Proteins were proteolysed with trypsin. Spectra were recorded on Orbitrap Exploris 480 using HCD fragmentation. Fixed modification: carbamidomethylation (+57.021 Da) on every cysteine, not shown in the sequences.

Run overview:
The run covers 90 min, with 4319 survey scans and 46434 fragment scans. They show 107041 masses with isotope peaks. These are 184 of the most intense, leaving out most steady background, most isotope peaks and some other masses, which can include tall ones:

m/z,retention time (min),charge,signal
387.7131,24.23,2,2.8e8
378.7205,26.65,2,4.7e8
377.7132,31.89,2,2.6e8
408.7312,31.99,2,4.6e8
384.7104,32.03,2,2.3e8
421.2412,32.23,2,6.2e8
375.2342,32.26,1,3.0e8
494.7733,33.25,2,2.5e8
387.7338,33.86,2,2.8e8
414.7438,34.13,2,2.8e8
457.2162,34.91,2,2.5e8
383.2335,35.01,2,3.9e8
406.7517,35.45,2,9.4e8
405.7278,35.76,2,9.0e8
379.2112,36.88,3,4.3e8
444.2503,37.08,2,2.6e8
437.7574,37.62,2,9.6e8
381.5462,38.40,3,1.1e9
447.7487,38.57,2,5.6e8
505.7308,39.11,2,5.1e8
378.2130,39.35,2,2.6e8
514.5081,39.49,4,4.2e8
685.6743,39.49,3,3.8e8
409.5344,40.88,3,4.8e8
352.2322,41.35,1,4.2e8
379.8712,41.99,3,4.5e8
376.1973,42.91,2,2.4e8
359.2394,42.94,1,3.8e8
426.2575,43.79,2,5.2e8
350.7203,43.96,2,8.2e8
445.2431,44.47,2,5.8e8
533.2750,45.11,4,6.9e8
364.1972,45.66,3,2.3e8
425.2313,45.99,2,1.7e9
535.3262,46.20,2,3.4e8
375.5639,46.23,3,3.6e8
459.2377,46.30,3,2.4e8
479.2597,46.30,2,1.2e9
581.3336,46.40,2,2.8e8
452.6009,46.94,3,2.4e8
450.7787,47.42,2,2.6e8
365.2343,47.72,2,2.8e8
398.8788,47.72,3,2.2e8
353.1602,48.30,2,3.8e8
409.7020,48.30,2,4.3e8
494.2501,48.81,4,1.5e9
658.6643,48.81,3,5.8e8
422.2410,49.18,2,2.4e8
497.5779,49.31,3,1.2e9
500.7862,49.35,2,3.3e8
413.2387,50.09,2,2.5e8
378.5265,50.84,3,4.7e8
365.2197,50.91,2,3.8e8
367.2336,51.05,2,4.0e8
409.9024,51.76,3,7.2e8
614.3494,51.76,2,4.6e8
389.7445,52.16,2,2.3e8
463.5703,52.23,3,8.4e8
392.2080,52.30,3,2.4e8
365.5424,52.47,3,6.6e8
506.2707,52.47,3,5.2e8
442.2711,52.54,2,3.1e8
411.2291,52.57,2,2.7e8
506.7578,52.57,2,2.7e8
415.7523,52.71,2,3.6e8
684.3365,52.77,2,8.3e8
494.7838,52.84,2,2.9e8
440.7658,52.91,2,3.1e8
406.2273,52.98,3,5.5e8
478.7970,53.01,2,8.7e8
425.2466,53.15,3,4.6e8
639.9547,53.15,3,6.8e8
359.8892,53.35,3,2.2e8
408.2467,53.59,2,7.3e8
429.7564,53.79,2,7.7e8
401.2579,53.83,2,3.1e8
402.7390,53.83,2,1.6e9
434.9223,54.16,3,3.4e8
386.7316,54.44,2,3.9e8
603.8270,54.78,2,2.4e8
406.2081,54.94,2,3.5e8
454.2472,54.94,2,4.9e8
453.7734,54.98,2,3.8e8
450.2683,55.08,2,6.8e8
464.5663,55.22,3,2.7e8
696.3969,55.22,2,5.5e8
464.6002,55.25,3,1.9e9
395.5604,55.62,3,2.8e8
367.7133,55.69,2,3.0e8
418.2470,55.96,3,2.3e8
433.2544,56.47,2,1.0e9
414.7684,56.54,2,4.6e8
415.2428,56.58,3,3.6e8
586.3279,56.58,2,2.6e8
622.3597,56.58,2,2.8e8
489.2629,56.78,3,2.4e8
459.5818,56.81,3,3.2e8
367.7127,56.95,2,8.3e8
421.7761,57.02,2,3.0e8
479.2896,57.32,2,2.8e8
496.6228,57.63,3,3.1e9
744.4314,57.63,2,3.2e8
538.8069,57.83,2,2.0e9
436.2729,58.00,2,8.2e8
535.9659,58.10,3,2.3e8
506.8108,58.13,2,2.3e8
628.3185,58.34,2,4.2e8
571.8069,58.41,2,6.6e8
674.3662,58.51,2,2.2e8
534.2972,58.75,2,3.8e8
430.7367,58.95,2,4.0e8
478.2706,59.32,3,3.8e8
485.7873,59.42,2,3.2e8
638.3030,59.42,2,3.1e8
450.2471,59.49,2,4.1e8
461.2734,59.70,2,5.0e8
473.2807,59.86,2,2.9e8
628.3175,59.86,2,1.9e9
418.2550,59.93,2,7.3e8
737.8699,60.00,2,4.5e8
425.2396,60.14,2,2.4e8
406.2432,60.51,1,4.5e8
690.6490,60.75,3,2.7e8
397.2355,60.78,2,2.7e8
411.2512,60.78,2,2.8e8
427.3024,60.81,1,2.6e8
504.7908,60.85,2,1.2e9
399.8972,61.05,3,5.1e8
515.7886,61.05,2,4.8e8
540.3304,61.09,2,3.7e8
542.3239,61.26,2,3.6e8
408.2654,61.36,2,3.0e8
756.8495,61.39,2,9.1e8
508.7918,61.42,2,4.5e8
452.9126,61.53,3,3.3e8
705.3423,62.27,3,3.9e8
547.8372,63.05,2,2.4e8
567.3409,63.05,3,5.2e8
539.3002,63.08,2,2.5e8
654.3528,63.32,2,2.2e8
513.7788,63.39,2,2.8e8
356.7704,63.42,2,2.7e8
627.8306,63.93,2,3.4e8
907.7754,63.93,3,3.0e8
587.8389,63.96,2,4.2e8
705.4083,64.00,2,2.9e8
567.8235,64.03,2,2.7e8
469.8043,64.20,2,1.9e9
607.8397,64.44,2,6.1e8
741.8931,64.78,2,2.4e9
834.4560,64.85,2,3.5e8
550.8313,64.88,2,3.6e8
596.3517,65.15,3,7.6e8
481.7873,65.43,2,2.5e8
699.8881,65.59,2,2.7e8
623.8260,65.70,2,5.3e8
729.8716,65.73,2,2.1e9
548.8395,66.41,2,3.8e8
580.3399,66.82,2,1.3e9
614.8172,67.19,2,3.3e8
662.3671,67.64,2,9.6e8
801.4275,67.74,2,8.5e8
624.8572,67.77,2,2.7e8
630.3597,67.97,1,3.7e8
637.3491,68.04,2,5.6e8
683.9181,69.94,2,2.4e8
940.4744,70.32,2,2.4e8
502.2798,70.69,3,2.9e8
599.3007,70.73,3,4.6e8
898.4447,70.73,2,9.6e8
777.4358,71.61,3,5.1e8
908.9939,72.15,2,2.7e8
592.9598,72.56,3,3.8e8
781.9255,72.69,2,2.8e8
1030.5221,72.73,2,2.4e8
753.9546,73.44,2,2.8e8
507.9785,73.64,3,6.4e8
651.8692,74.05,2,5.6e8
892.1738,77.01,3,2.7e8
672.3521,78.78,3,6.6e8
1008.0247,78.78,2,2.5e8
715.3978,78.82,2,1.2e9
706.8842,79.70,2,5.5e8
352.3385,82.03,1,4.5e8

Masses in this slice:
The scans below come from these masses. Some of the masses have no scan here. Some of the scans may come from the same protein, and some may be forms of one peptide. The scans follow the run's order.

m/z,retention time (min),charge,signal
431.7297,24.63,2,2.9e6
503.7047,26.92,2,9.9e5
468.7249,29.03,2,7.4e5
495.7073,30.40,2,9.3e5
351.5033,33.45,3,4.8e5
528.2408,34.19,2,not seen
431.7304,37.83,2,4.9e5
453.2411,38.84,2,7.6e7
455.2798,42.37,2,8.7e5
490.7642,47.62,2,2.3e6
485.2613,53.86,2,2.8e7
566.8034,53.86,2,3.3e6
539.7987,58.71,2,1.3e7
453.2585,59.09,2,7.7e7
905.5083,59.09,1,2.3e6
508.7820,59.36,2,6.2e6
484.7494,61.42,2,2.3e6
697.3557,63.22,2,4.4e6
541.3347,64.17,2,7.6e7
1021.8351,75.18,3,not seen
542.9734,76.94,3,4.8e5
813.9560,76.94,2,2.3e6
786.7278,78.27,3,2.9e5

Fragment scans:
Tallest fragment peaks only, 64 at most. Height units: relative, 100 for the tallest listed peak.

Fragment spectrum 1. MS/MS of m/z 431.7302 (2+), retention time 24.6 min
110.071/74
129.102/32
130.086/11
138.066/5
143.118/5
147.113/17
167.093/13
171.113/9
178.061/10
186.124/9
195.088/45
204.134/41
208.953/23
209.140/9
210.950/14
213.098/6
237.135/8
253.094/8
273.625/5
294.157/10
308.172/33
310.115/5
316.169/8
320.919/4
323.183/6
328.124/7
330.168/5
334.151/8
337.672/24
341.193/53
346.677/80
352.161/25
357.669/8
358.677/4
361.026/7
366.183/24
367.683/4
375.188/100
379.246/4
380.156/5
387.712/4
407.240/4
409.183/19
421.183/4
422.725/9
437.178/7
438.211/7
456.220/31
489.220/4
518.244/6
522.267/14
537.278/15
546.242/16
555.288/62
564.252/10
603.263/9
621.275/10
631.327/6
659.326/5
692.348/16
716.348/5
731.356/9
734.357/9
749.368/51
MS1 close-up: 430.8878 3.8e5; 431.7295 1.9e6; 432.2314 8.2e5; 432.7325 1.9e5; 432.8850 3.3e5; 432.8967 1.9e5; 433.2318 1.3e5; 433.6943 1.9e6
Peptide candidates:
1. DHVGHLGK | 0.70
Identified fragments: 147.11 (y1); 204.13 (y2); 253.09 (b2); 352.16 (b3); 409.18 (b4); 546.24 (b5); 273.63 (b5++); 659.33 (b6); 330.17 (b6++); 716.35 (b7); 358.68 (b7++); 129.10 (y1-H2O); 130.09 (y1-NH3); 186.12 (y2-H2O); 334.15 (b3-H2O); 518.24 (a5); 631.33 (a6); 422.73 (precursor-H2O++); 294.16 (internal-HVG); 308.17 (internal-GHL); 407.24 (internal-VGHL); 110.07 (imm H)

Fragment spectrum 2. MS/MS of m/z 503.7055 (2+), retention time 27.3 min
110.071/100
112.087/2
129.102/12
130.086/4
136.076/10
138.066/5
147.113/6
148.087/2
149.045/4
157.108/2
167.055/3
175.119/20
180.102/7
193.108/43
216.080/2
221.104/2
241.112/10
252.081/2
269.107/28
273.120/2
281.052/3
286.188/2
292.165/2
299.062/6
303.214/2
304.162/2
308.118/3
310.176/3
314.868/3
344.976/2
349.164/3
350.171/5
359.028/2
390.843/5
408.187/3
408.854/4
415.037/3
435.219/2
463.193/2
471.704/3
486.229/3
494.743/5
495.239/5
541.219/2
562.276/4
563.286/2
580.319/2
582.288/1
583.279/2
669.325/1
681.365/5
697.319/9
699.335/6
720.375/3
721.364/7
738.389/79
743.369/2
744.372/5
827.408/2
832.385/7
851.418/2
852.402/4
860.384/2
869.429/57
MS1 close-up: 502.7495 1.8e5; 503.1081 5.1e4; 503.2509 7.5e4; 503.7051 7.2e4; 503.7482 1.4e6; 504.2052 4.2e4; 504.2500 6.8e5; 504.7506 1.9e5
Peptide candidates:
1. CM(ox)HCINR | 0.85
Identified fragments: 175.12 (y1); 562.28 (y4); 699.34 (y5); 350.17 (y5++); 157.11 (y1-H2O); 471.70 (precursor-CH4SO++); 110.07 (imm H); 112.09 (imm R-NH3)
Further peaks fit a co-eluting peptide: RHMGTNYK, charge 2, m/z 503.75; its peaks: 147.11 (y1); 310.18 (y2); 582.29 (y5); 583.28 (b5); 697.32 (b6); 860.38 (b7)

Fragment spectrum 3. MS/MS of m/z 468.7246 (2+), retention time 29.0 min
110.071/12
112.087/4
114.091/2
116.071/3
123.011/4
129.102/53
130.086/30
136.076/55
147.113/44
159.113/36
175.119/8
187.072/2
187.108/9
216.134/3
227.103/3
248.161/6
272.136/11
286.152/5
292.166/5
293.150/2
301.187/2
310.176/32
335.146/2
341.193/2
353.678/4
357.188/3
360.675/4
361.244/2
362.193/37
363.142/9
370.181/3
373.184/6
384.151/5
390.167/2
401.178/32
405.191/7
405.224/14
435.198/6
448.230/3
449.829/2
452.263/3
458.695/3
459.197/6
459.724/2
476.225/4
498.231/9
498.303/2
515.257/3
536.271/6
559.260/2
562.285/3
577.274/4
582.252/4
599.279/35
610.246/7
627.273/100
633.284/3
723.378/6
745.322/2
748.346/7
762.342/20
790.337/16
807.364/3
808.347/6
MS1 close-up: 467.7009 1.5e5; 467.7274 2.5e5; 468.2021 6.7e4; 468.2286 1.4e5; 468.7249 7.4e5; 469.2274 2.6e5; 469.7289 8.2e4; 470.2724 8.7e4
Peptide candidates:
1. RDEPEYK | 0.99
Identified fragments: 147.11 (y1); 310.18 (y2); 536.27 (y4); 272.14 (b2); 401.18 (b3); 498.23 (b4); 627.27 (b5); 790.34 (b6); 129.10 (y1-H2O); 130.09 (y1-NH3); 292.17 (y2-H2O); 293.15 (y2-NH3); 384.15 (b3-NH3); 610.25 (b5-NH3); 373.18 (a3); 599.28 (a5); 762.34 (a6); 459.72 (precursor-H2O++); 227.10 (internal-EP); 390.17 (internal-PEY); 112.09 (imm R-NH3); 136.08 (imm Y)

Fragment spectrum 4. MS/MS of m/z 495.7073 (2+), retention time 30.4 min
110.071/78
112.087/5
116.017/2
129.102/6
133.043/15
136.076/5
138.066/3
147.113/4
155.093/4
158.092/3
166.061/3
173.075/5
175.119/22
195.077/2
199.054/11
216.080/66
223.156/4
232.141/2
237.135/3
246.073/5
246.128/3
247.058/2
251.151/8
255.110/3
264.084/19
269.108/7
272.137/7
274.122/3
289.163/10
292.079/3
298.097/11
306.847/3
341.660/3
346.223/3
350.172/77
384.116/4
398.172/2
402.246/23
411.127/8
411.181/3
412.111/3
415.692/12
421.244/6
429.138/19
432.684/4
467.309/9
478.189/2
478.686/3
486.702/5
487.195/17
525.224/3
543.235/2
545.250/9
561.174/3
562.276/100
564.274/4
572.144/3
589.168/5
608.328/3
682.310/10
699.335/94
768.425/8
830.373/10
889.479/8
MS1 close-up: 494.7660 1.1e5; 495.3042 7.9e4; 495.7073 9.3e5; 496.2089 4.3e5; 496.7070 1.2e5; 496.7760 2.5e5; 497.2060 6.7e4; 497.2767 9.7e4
Relative to scan 2, this peptide measures about 16.00 Da lighter. Shared peaks include scan 2's y1, y4, y5 and y5++.
Peptide candidates:
1. CMHCINR | 0.99
Identified fragments: 175.12 (y1); 289.16 (y2); 402.25 (y3); 562.28 (y4); 699.34 (y5); 350.17 (y5++); 830.37 (y6); 415.69 (y6++); 292.08 (b2); 429.14 (b3); 589.17 (b4); 158.09 (y1-NH3); 272.14 (y2-NH3); 545.25 (y4-NH3); 682.31 (y5-NH3); 341.66 (y5-NH3++); 411.13 (b3-H2O); 133.04 (a1); 264.08 (a2); 561.17 (a4); 486.70 (precursor-H2O++); 487.20 (precursor-NH3++); 246.13 (internal-CI-CO); 269.11 (internal-MH); 274.12 (internal-CI); 298.10 (internal-HC); 411.18 (internal-HCI); 525.22 (internal-HCIN); 110.07 (imm H); 112.09 (imm R-NH3)

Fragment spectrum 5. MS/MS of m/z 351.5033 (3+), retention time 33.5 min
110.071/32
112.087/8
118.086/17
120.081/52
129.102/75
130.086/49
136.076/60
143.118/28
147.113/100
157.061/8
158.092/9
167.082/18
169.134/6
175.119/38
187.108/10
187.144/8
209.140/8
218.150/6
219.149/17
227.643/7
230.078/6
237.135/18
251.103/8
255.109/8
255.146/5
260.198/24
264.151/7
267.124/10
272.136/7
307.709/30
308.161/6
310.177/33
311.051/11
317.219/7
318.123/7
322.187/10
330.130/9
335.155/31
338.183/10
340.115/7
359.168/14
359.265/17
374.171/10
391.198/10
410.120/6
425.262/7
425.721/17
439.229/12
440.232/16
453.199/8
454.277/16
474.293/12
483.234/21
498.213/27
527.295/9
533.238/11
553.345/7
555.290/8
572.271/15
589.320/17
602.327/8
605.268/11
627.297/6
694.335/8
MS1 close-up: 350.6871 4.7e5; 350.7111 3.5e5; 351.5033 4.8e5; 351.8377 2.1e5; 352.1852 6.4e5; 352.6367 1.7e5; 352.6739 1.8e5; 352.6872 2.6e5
Peptide candidates:
1. SDRPVYCR | 0.99
Identified fragments: 175.12 (y1); 498.21 (y3); 694.34 (y5); 425.72 (y6++); 483.23 (y7++); 359.17 (b3); 555.29 (b5); 158.09 (y1-NH3); 318.12 (y2-NH3); 527.30 (a5); 112.09 (imm R-NH3); 136.08 (imm Y)

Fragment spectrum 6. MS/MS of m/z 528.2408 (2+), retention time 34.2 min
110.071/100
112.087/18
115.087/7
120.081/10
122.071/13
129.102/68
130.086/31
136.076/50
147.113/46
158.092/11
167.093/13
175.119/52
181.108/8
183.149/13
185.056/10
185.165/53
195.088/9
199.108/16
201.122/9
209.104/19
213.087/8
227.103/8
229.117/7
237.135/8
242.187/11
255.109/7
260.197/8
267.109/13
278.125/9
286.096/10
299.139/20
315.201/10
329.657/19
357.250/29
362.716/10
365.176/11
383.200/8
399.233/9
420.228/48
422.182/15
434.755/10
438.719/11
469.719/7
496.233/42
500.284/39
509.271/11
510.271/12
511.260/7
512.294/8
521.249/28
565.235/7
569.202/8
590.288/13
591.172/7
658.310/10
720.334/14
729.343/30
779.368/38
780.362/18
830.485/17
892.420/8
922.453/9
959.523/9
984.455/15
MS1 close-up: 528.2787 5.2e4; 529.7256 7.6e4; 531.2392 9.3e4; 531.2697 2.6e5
Peptide candidates:
1. YYAHVSCR | 0.95
Identified fragments: 175.12 (y1); 422.18 (y3); 521.25 (y4); 658.31 (y5); 329.66 (y5++); 729.34 (y6); 365.18 (y6++); 158.09 (y1-NH3); 299.14 (a2); 110.07 (imm H); 112.09 (imm R-NH3); 136.08 (imm Y)

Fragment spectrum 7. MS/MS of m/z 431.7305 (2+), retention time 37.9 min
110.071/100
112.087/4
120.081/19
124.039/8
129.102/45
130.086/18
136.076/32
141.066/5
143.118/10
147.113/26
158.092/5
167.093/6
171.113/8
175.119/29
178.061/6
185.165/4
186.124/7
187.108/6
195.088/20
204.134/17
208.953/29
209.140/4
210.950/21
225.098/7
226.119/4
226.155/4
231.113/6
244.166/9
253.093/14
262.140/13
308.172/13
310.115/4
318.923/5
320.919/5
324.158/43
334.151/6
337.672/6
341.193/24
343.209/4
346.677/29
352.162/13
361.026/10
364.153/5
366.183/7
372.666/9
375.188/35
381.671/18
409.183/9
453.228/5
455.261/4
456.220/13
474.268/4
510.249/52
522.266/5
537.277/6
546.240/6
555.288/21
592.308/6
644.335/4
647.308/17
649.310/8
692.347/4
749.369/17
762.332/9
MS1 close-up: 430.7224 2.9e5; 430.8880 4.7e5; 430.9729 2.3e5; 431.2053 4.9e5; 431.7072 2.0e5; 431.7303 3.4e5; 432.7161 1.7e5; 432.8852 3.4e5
Peptide candidates:
1. DHVGHLGK | 0.85
Identified fragments: 147.11 (y1); 204.13 (y2); 253.09 (b2); 352.16 (b3); 409.18 (b4); 546.24 (b5); 129.10 (y1-H2O); 130.09 (y1-NH3); 186.12 (y2-H2O); 187.11 (y2-NH3); 334.15 (b3-H2O); 225.10 (a2); 308.17 (internal-GHL); 110.07 (imm H)

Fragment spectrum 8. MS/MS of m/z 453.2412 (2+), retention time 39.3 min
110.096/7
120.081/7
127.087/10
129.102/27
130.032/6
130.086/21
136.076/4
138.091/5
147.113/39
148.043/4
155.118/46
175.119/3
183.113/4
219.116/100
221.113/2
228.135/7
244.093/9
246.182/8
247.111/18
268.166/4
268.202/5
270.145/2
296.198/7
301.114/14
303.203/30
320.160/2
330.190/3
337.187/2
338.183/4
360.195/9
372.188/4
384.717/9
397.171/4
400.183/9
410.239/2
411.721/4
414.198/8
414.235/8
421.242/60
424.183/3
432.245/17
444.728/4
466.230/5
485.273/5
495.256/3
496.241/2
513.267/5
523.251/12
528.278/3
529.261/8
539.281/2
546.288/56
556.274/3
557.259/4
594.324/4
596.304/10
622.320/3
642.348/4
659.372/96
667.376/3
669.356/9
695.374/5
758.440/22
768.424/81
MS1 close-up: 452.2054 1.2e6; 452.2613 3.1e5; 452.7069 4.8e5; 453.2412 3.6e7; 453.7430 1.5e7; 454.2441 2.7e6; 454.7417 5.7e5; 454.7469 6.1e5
Peptide candidates:
1. IVNGEM(ox)VK | 0.40
Identified fragments: 147.11 (y1); 246.18 (y2); 513.27 (b5); 129.10 (y1-H2O); 130.09 (y1-NH3); 495.26 (b5-H2O); 496.24 (b5-NH3); 596.30 (b6-CH4SO); 695.37 (b7-CH4SO); 485.27 (a5); 421.24 (precursor-CH4SO++); 444.73 (precursor-NH3++)

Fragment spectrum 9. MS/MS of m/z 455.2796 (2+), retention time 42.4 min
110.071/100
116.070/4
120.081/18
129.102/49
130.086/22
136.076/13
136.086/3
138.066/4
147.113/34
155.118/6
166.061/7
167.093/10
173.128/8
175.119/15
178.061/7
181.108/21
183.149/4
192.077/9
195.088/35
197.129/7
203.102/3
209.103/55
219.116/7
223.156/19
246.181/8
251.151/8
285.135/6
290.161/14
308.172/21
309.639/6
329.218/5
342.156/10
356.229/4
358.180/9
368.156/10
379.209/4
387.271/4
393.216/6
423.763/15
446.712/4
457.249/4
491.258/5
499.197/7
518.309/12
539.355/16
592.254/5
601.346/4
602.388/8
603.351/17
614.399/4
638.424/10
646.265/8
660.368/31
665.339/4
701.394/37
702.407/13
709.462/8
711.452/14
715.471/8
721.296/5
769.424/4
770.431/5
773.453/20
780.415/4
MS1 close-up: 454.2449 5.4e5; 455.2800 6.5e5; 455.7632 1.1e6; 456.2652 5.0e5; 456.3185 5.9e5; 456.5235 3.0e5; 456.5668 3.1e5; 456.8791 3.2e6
Peptide candidates:
1. GHIALATVK | 0.99
Identified fragments: 147.11 (y1); 246.18 (y2); 602.39 (y6); 715.47 (y7); 195.09 (b2); 308.17 (b3); 379.21 (b4); 129.10 (y1-H2O); 130.09 (y1-NH3); 329.22 (y3-H2O); 290.16 (b3-H2O); 167.09 (a2); 110.07 (imm H)
Further peaks fit a co-eluting peptide: HAVPIM(ox)VK, charge 2, m/z 455.76; its peaks: 209.10 (b2); 393.22 (y3); 518.31 (b5); 603.35 (y5); 665.34 (b6)

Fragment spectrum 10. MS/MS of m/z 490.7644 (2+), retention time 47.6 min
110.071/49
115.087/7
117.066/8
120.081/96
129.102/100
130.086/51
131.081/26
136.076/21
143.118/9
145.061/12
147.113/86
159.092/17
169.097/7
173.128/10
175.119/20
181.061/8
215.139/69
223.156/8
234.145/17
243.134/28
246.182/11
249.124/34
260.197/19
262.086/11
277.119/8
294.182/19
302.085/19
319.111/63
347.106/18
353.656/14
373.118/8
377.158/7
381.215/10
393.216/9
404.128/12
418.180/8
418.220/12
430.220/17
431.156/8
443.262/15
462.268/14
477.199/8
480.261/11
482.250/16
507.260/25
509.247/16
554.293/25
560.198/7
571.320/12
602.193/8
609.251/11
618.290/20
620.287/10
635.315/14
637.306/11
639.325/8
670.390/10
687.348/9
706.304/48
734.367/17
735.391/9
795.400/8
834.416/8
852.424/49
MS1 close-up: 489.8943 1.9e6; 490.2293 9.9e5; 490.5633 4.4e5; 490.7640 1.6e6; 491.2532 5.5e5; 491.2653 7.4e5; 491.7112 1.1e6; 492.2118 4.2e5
Peptide candidates:
1. KGSEVWFK | 0.75
Identified fragments: 147.11 (y1); 294.18 (y2); 480.26 (y3); 795.40 (y6); 852.42 (y7); 687.35 (b6); 834.42 (b7); 129.10 (y1-H2O); 130.09 (y1-NH3); 169.10 (b2-NH3); 482.25 (precursor-NH3++); 120.08 (imm F); 159.09 (imm W)

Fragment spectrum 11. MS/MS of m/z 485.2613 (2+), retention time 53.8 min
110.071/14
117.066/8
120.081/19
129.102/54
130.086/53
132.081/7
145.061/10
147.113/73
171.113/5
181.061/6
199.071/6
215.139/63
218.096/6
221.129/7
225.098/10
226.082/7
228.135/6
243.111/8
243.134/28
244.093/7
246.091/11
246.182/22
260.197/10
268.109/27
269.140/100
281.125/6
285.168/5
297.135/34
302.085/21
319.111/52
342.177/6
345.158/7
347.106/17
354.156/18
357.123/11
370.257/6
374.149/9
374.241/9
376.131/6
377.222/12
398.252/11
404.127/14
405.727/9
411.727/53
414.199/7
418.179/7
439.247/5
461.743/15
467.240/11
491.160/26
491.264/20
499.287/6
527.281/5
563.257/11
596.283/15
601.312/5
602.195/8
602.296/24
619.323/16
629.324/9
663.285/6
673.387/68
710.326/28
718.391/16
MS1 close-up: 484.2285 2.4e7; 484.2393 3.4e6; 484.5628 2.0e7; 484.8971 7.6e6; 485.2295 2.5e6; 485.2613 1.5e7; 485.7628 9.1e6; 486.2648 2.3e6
Peptide candidates: no peptide assigned

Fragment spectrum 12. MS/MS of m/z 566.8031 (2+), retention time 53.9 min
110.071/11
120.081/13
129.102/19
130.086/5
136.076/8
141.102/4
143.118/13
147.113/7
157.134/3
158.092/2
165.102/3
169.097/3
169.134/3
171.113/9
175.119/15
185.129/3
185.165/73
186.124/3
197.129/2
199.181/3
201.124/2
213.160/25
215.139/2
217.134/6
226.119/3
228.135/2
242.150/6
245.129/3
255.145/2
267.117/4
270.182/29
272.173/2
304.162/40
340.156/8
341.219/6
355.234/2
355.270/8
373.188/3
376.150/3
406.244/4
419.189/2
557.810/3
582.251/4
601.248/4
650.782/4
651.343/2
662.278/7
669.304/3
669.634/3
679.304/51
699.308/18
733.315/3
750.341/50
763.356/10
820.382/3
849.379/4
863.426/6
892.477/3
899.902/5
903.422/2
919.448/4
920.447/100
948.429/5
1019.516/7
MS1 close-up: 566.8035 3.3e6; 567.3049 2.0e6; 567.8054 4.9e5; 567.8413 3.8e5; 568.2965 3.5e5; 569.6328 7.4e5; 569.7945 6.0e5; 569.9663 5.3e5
Peptide candidates:
1. LVGIAPYDER | 0.99
Identified fragments: 175.12 (y1); 304.16 (y2); 419.19 (y3); 582.25 (y4); 679.30 (y5); 340.16 (y5++); 750.34 (y6); 863.43 (y7); 920.45 (y8); 1019.52 (y9); 213.16 (b2); 270.18 (b3); 158.09 (y1-NH3); 662.28 (y5-NH3); 733.32 (y6-NH3); 903.42 (y8-NH3); 185.17 (a2); 141.10 (internal-AP-CO); 143.12 (internal-GI-CO); 157.13 (internal-IA-CO); 169.10 (internal-AP); 171.11 (internal-GI); 185.13 (internal-IA); 242.15 (internal-GIA); 341.22 (internal-VGIA); 376.15 (internal-PYD); 136.08 (imm Y)

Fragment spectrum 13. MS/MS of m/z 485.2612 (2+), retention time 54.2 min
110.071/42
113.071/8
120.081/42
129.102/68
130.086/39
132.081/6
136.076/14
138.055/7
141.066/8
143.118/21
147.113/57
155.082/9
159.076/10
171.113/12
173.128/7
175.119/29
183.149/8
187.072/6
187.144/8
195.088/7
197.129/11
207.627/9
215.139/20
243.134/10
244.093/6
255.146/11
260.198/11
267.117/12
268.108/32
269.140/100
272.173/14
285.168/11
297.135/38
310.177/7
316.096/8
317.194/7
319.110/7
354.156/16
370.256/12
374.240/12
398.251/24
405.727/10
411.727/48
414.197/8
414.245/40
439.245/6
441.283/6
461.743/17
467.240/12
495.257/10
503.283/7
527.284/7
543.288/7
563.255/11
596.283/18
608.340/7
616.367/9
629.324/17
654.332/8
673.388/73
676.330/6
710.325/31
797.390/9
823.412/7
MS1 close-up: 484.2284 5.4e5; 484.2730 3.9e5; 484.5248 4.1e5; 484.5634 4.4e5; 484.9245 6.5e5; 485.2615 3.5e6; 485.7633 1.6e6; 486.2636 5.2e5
Peptide candidates: unidentified

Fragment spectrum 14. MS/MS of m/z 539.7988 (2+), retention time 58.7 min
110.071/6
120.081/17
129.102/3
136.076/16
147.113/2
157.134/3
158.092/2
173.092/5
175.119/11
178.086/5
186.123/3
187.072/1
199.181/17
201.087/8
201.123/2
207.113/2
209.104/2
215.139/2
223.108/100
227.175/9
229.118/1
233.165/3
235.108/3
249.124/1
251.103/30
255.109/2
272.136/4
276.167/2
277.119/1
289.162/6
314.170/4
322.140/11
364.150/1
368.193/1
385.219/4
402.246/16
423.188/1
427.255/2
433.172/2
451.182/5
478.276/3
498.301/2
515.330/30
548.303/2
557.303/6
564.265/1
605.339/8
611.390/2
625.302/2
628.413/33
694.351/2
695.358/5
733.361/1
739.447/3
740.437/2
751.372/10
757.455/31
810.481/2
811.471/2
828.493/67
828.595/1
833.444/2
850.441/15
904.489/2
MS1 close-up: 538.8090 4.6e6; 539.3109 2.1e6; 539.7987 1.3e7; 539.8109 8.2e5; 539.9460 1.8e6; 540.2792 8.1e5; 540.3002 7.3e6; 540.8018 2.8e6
Peptide candidates:
1. SYAEILLNR | 0.99
Identified fragments: 175.12 (y1); 289.16 (y2); 402.25 (y3); 515.33 (y4); 628.41 (y5); 757.46 (y6); 828.49 (y7); 251.10 (b2); 322.14 (b3); 451.18 (b4); 564.27 (b5); 158.09 (y1-NH3); 272.14 (y2-NH3); 385.22 (y3-NH3); 498.30 (y4-NH3); 611.39 (y5-NH3); 739.45 (y6-H2O); 810.48 (y7-H2O); 811.47 (y7-NH3); 433.17 (b4-H2O); 223.11 (a2); 423.19 (a4); 173.09 (internal-AE-CO); 199.18 (internal-IL-CO); 201.09 (internal-AE); 207.11 (internal-YA-CO); 227.18 (internal-IL); 235.11 (internal-YA); 314.17 (internal-AEI); 364.15 (internal-YAE); 427.26 (internal-AEIL); 136.08 (imm Y)

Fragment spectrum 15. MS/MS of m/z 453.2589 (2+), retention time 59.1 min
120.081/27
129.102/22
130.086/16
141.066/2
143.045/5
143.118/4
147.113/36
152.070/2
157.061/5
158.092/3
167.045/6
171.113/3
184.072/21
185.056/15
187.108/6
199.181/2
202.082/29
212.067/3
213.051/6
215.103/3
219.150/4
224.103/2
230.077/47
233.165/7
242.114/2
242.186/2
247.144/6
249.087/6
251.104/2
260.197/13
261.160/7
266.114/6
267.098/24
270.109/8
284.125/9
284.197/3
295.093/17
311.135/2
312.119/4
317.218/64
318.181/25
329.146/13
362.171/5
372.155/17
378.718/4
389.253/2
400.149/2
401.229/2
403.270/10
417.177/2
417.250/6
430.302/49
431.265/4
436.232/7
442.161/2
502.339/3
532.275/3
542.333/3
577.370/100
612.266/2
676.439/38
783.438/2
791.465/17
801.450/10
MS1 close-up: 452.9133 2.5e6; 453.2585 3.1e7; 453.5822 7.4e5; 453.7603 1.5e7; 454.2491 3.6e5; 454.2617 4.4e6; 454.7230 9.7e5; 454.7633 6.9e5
Peptide candidates:
1. NDVFLGLK | 0.99
Identified fragments: 147.11 (y1); 260.20 (y2); 317.22 (y3); 430.30 (y4); 577.37 (y5); 676.44 (y6); 791.47 (y7); 230.08 (b2); 329.15 (b3); 129.10 (y1-H2O); 130.09 (y1-NH3); 242.19 (y2-H2O); 212.07 (b2-H2O); 213.05 (b2-NH3); 311.14 (b3-H2O); 312.12 (b3-NH3); 202.08 (a2); 143.12 (internal-LG-CO); 171.11 (internal-LG); 187.11 (internal-DV-CO); 215.10 (internal-DV); 219.15 (internal-VF-CO); 233.17 (internal-FL-CO); 247.14 (internal-VF); 261.16 (internal-FL); 284.20 (internal-LGL); 318.18 (internal-FLG); 362.17 (internal-DVF); 417.25 (internal-VFLG); 431.27 (internal-FLGL); 120.08 (imm F)

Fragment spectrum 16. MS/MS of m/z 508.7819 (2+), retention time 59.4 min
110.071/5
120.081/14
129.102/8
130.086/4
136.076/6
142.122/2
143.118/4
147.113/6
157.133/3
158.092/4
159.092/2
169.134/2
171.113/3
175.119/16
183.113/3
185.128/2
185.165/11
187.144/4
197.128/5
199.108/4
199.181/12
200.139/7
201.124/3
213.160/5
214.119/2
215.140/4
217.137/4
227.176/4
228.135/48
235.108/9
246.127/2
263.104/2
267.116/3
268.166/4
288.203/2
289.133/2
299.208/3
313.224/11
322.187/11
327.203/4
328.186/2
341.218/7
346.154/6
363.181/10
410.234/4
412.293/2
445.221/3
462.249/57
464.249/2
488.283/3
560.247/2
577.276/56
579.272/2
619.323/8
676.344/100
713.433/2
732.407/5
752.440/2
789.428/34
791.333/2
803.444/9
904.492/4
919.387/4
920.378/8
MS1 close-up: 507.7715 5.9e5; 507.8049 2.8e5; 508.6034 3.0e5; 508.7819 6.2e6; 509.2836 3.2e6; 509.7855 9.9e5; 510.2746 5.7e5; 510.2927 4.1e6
Peptide candidates:
1. GGLIVDVGMR | 0.99
Identified fragments: 175.12 (y1); 363.18 (y3); 462.25 (y4); 577.28 (y5); 676.34 (y6); 789.43 (y7); 228.14 (b3); 341.22 (b4); 158.09 (y1-NH3); 289.13 (y2-NH3); 346.15 (y3-NH3); 445.22 (y4-NH3); 560.25 (y5-NH3); 200.14 (a3); 313.22 (a4); 143.12 (internal-GL-CO); 171.11 (internal-GL); 185.17 (internal-IV-CO); 199.18 (internal-LI-CO); 213.16 (internal-IV); 227.18 (internal-LI); 328.19 (internal-IVD)
Further peaks fit a co-eluting peptide: LTAIMAELR, charge 2, m/z 509.29; its peaks: 215.14 (b2); 288.20 (y2); 488.28 (y4); 619.32 (y5); 732.41 (y6); 803.44 (y7); 904.49 (y8)

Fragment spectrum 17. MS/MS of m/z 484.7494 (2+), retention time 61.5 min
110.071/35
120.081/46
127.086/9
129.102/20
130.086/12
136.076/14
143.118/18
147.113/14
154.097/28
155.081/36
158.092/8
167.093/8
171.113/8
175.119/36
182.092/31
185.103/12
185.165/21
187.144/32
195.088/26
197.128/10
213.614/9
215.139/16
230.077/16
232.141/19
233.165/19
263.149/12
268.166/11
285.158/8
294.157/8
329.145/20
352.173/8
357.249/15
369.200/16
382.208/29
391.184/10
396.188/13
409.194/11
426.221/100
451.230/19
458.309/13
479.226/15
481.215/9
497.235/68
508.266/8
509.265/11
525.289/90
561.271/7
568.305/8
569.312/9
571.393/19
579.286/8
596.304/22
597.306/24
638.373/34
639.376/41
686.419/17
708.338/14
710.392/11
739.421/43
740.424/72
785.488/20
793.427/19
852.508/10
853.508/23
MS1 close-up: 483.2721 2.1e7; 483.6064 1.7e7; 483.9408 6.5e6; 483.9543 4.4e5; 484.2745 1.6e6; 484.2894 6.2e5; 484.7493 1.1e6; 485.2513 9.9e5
Peptide candidates:
1. FIFGPEMK | 0.90
Identified fragments: 147.11 (y1); 561.27 (y5); 708.34 (y6); 129.10 (y1-H2O); 130.09 (y1-NH3); 233.17 (a2); 120.08 (imm F)

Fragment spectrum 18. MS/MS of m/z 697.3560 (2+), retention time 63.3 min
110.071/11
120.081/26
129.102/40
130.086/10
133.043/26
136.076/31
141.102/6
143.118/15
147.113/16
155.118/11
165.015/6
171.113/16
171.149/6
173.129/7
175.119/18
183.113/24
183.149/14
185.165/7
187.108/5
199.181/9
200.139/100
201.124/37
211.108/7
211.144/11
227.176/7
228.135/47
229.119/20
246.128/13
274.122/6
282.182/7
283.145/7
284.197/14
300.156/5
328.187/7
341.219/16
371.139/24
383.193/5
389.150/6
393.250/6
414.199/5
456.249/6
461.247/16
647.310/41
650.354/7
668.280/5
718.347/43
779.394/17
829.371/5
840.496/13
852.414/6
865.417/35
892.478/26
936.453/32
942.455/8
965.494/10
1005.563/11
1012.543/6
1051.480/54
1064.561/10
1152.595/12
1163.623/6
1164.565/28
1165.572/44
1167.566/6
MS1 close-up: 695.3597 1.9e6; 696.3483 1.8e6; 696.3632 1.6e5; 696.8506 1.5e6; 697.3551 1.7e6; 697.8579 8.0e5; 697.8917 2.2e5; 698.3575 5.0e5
Peptide candidates:
1. EVCLLEQEFVK | 0.99
Identified fragments: 147.11 (y1); 393.25 (y3); 650.35 (y5); 779.39 (y6); 892.48 (y7); 1005.56 (y8); 229.12 (b2); 389.15 (b3); 129.10 (y1-H2O); 130.09 (y1-NH3); 211.11 (b2-H2O); 371.14 (b3-H2O); 201.12 (a2); 120.08 (imm F); 133.04 (imm C(cam))

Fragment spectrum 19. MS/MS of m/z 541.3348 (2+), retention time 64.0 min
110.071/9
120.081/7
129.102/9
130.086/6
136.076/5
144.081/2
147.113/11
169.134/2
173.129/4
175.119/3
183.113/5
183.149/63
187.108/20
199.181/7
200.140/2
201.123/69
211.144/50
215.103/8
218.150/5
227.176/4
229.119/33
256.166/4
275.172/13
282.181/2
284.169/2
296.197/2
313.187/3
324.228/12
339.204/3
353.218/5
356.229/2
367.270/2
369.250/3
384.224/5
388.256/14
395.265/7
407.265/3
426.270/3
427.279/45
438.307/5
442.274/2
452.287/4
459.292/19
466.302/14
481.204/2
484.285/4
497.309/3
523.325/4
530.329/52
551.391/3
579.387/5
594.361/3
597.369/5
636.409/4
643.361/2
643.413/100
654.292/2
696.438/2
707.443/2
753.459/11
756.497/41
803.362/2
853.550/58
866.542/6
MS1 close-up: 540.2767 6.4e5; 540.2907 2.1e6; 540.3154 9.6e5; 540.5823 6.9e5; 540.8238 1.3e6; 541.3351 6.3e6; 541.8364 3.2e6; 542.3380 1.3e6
Peptide candidates:
1. VEPLIAALGAK | 0.99
Identified fragments: 147.11 (y1); 218.15 (y2); 275.17 (y3); 388.26 (y4); 459.29 (y5); 530.33 (y6); 643.41 (y7); 756.50 (y8); 853.55 (y9); 427.28 (y9++); 229.12 (b2); 129.10 (y1-H2O); 130.09 (y1-NH3); 200.14 (y2-H2O); 201.12 (a2); 183.15 (internal-PL-CO); 199.18 (internal-LI-CO); 211.14 (internal-PL); 227.18 (internal-LI); 256.17 (internal-IAA); 313.19 (internal-AALG); 324.23 (internal-PLI); 369.25 (internal-LIAA); 395.27 (internal-PLIA); 466.30 (internal-PLIAA); 579.39 (internal-PLIAAL)

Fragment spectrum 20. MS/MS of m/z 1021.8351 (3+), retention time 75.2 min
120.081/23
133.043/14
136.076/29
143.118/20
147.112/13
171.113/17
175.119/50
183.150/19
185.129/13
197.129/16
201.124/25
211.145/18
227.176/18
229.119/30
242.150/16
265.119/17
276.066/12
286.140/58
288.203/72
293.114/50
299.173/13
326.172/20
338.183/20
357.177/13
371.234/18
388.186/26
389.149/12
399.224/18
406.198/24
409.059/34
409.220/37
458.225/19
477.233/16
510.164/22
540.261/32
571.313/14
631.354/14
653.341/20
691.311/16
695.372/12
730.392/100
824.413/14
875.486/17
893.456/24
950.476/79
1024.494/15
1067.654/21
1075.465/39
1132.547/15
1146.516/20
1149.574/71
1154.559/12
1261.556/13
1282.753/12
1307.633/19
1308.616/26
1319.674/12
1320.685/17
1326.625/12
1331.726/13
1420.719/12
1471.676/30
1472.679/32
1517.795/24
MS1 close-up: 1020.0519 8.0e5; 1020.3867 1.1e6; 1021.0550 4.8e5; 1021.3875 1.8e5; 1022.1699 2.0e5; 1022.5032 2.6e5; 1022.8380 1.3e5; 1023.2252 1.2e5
Peptide candidates:
1. EYIAPIGQGIEEAMQNGIQAGYPVMDIR | 0.90
Identified fragments: 175.12 (y1); 288.20 (y2); 730.39 (y6); 893.46 (y7); 950.48 (y8); 1149.57 (y10); 1319.67 (y12); 293.11 (b2); 406.20 (b3); 477.23 (b4); 1132.55 (y10-NH3); 388.19 (b3-H2O); 265.12 (a2); 299.17 (internal-IGQ); 136.08 (imm Y); 1320.69 (y12 M+1)

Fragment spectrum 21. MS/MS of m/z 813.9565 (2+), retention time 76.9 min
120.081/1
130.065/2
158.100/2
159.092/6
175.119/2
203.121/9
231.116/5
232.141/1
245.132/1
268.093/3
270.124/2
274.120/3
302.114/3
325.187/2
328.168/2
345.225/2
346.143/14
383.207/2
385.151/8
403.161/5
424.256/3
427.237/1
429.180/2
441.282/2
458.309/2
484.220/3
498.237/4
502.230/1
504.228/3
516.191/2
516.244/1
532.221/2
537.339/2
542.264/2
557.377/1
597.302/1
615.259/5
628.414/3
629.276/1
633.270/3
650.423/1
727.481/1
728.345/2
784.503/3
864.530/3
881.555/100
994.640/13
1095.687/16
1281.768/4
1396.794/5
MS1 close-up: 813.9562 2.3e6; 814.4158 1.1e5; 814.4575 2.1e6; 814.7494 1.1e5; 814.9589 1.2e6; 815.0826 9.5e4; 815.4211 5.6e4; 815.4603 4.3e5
Peptide candidates:
1. MVDWTIPGVAVILGR | 0.99
Identified fragments: 175.12 (y1); 232.14 (y2); 345.23 (y3); 458.31 (y4); 557.38 (y5); 628.41 (y6); 727.48 (y7); 784.50 (y8); 881.56 (y9); 441.28 (y9++); 994.64 (y10); 1095.69 (y11); 1281.77 (y12); 1396.79 (y13); 231.12 (b2); 346.14 (b3); 532.22 (b4); 633.27 (b5); 864.53 (y9-NH3); 615.26 (b5-H2O); 728.35 (b6-H2O); 203.12 (a2); 504.23 (a4); 274.12 (internal-DW-CO); 302.11 (internal-DW); 325.19 (internal-PGVA); 385.15 (internal-DWT-H2O); 403.16 (internal-DWT); 424.26 (internal-PGVAV); 502.23 (internal-VDWT); 516.24 (internal-DWTI); 537.34 (internal-PGVAVI); 159.09 (imm W)

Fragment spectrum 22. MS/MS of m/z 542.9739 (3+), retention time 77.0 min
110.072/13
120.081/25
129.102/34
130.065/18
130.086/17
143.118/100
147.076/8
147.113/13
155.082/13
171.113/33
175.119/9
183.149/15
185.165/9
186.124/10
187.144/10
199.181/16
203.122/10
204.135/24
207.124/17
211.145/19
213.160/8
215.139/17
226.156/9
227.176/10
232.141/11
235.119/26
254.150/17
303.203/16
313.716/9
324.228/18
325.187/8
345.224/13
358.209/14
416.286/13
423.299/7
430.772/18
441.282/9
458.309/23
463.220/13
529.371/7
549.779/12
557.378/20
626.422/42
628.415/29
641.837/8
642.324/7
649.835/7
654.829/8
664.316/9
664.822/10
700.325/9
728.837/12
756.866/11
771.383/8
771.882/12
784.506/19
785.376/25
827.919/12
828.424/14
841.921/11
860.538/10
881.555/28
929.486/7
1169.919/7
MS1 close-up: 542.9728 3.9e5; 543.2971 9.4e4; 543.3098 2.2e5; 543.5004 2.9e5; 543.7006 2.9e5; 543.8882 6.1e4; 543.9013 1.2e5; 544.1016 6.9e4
The same neutral mass as scan 21, in a different charge state and at about the same time. Recurring here: that scan's y2, y3, y4, y5, y6, y8, y9 and y9++.
Peptide candidates:
1. MVDWTIPGVAVILGR | 0.99
Identified fragments: 175.12 (y1); 232.14 (y2); 345.22 (y3); 458.31 (y4); 557.38 (y5); 628.42 (y6); 784.51 (y8); 881.56 (y9); 441.28 (y9++); 203.12 (a2)

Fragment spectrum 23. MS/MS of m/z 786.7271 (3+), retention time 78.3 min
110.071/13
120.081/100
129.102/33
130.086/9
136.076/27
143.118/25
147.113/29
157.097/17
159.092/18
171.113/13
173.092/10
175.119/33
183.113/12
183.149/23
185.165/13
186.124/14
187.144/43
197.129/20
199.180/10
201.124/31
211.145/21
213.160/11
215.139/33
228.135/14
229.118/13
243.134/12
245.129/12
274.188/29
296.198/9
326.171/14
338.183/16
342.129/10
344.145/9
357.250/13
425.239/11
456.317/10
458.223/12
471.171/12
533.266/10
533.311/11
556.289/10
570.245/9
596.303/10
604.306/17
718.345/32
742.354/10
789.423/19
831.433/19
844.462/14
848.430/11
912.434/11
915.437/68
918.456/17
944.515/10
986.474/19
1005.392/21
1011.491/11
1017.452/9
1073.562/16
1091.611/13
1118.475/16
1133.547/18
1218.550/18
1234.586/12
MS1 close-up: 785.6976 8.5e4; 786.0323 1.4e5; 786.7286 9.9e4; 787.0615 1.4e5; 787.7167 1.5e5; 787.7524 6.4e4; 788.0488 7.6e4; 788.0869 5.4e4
Peptide candidates:
1. TLLNPEDEVLTFAPFFGEYR | 0.90
Identified fragments: 175.12 (y1); 338.18 (y2); 915.44 (y7); 458.22 (y7++); 986.47 (y8); 1133.55 (y9); 1234.59 (y10); 215.14 (b2); 912.43 (b8); 1011.49 (b9); 197.13 (b2-H2O); 425.24 (b4-NH3); 187.14 (a2); 342.13 (internal-PED); 344.15 (internal-DEV); 471.17 (internal-PEDE); 570.25 (internal-PEDEV); 120.08 (imm F); 136.08 (imm Y)

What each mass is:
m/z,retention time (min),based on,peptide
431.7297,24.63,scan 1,DHVGHLGK (uncertain)
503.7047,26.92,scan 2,CM(ox)HCINR
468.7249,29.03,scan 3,RDEPEYK
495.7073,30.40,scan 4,CMHCINR
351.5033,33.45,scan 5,SDRPVYCR
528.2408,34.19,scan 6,YYAHVSCR
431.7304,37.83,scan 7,DHVGHLGK
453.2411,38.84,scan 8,IVNGEM(ox)VK (only a guess)
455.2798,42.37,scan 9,GHIALATVK
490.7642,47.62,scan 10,KGSEVWFK (uncertain)
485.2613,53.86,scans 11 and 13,unassigned
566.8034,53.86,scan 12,LVGIAPYDER
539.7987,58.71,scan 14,SYAEILLNR
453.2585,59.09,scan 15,NDVFLGLK
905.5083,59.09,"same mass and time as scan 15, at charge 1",NDVFLGLK
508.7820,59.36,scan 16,GGLIVDVGMR
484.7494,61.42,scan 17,FIFGPEMK
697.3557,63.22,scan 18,EVCLLEQEFVK
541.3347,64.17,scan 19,VEPLIAALGAK
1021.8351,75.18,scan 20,EYIAPIGQGIEEAMQNGIQAGYPVMDIR
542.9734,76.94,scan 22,MVDWTIPGVAVILGR
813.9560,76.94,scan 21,MVDWTIPGVAVILGR
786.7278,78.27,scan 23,TLLNPEDEVLTFAPFFGEYR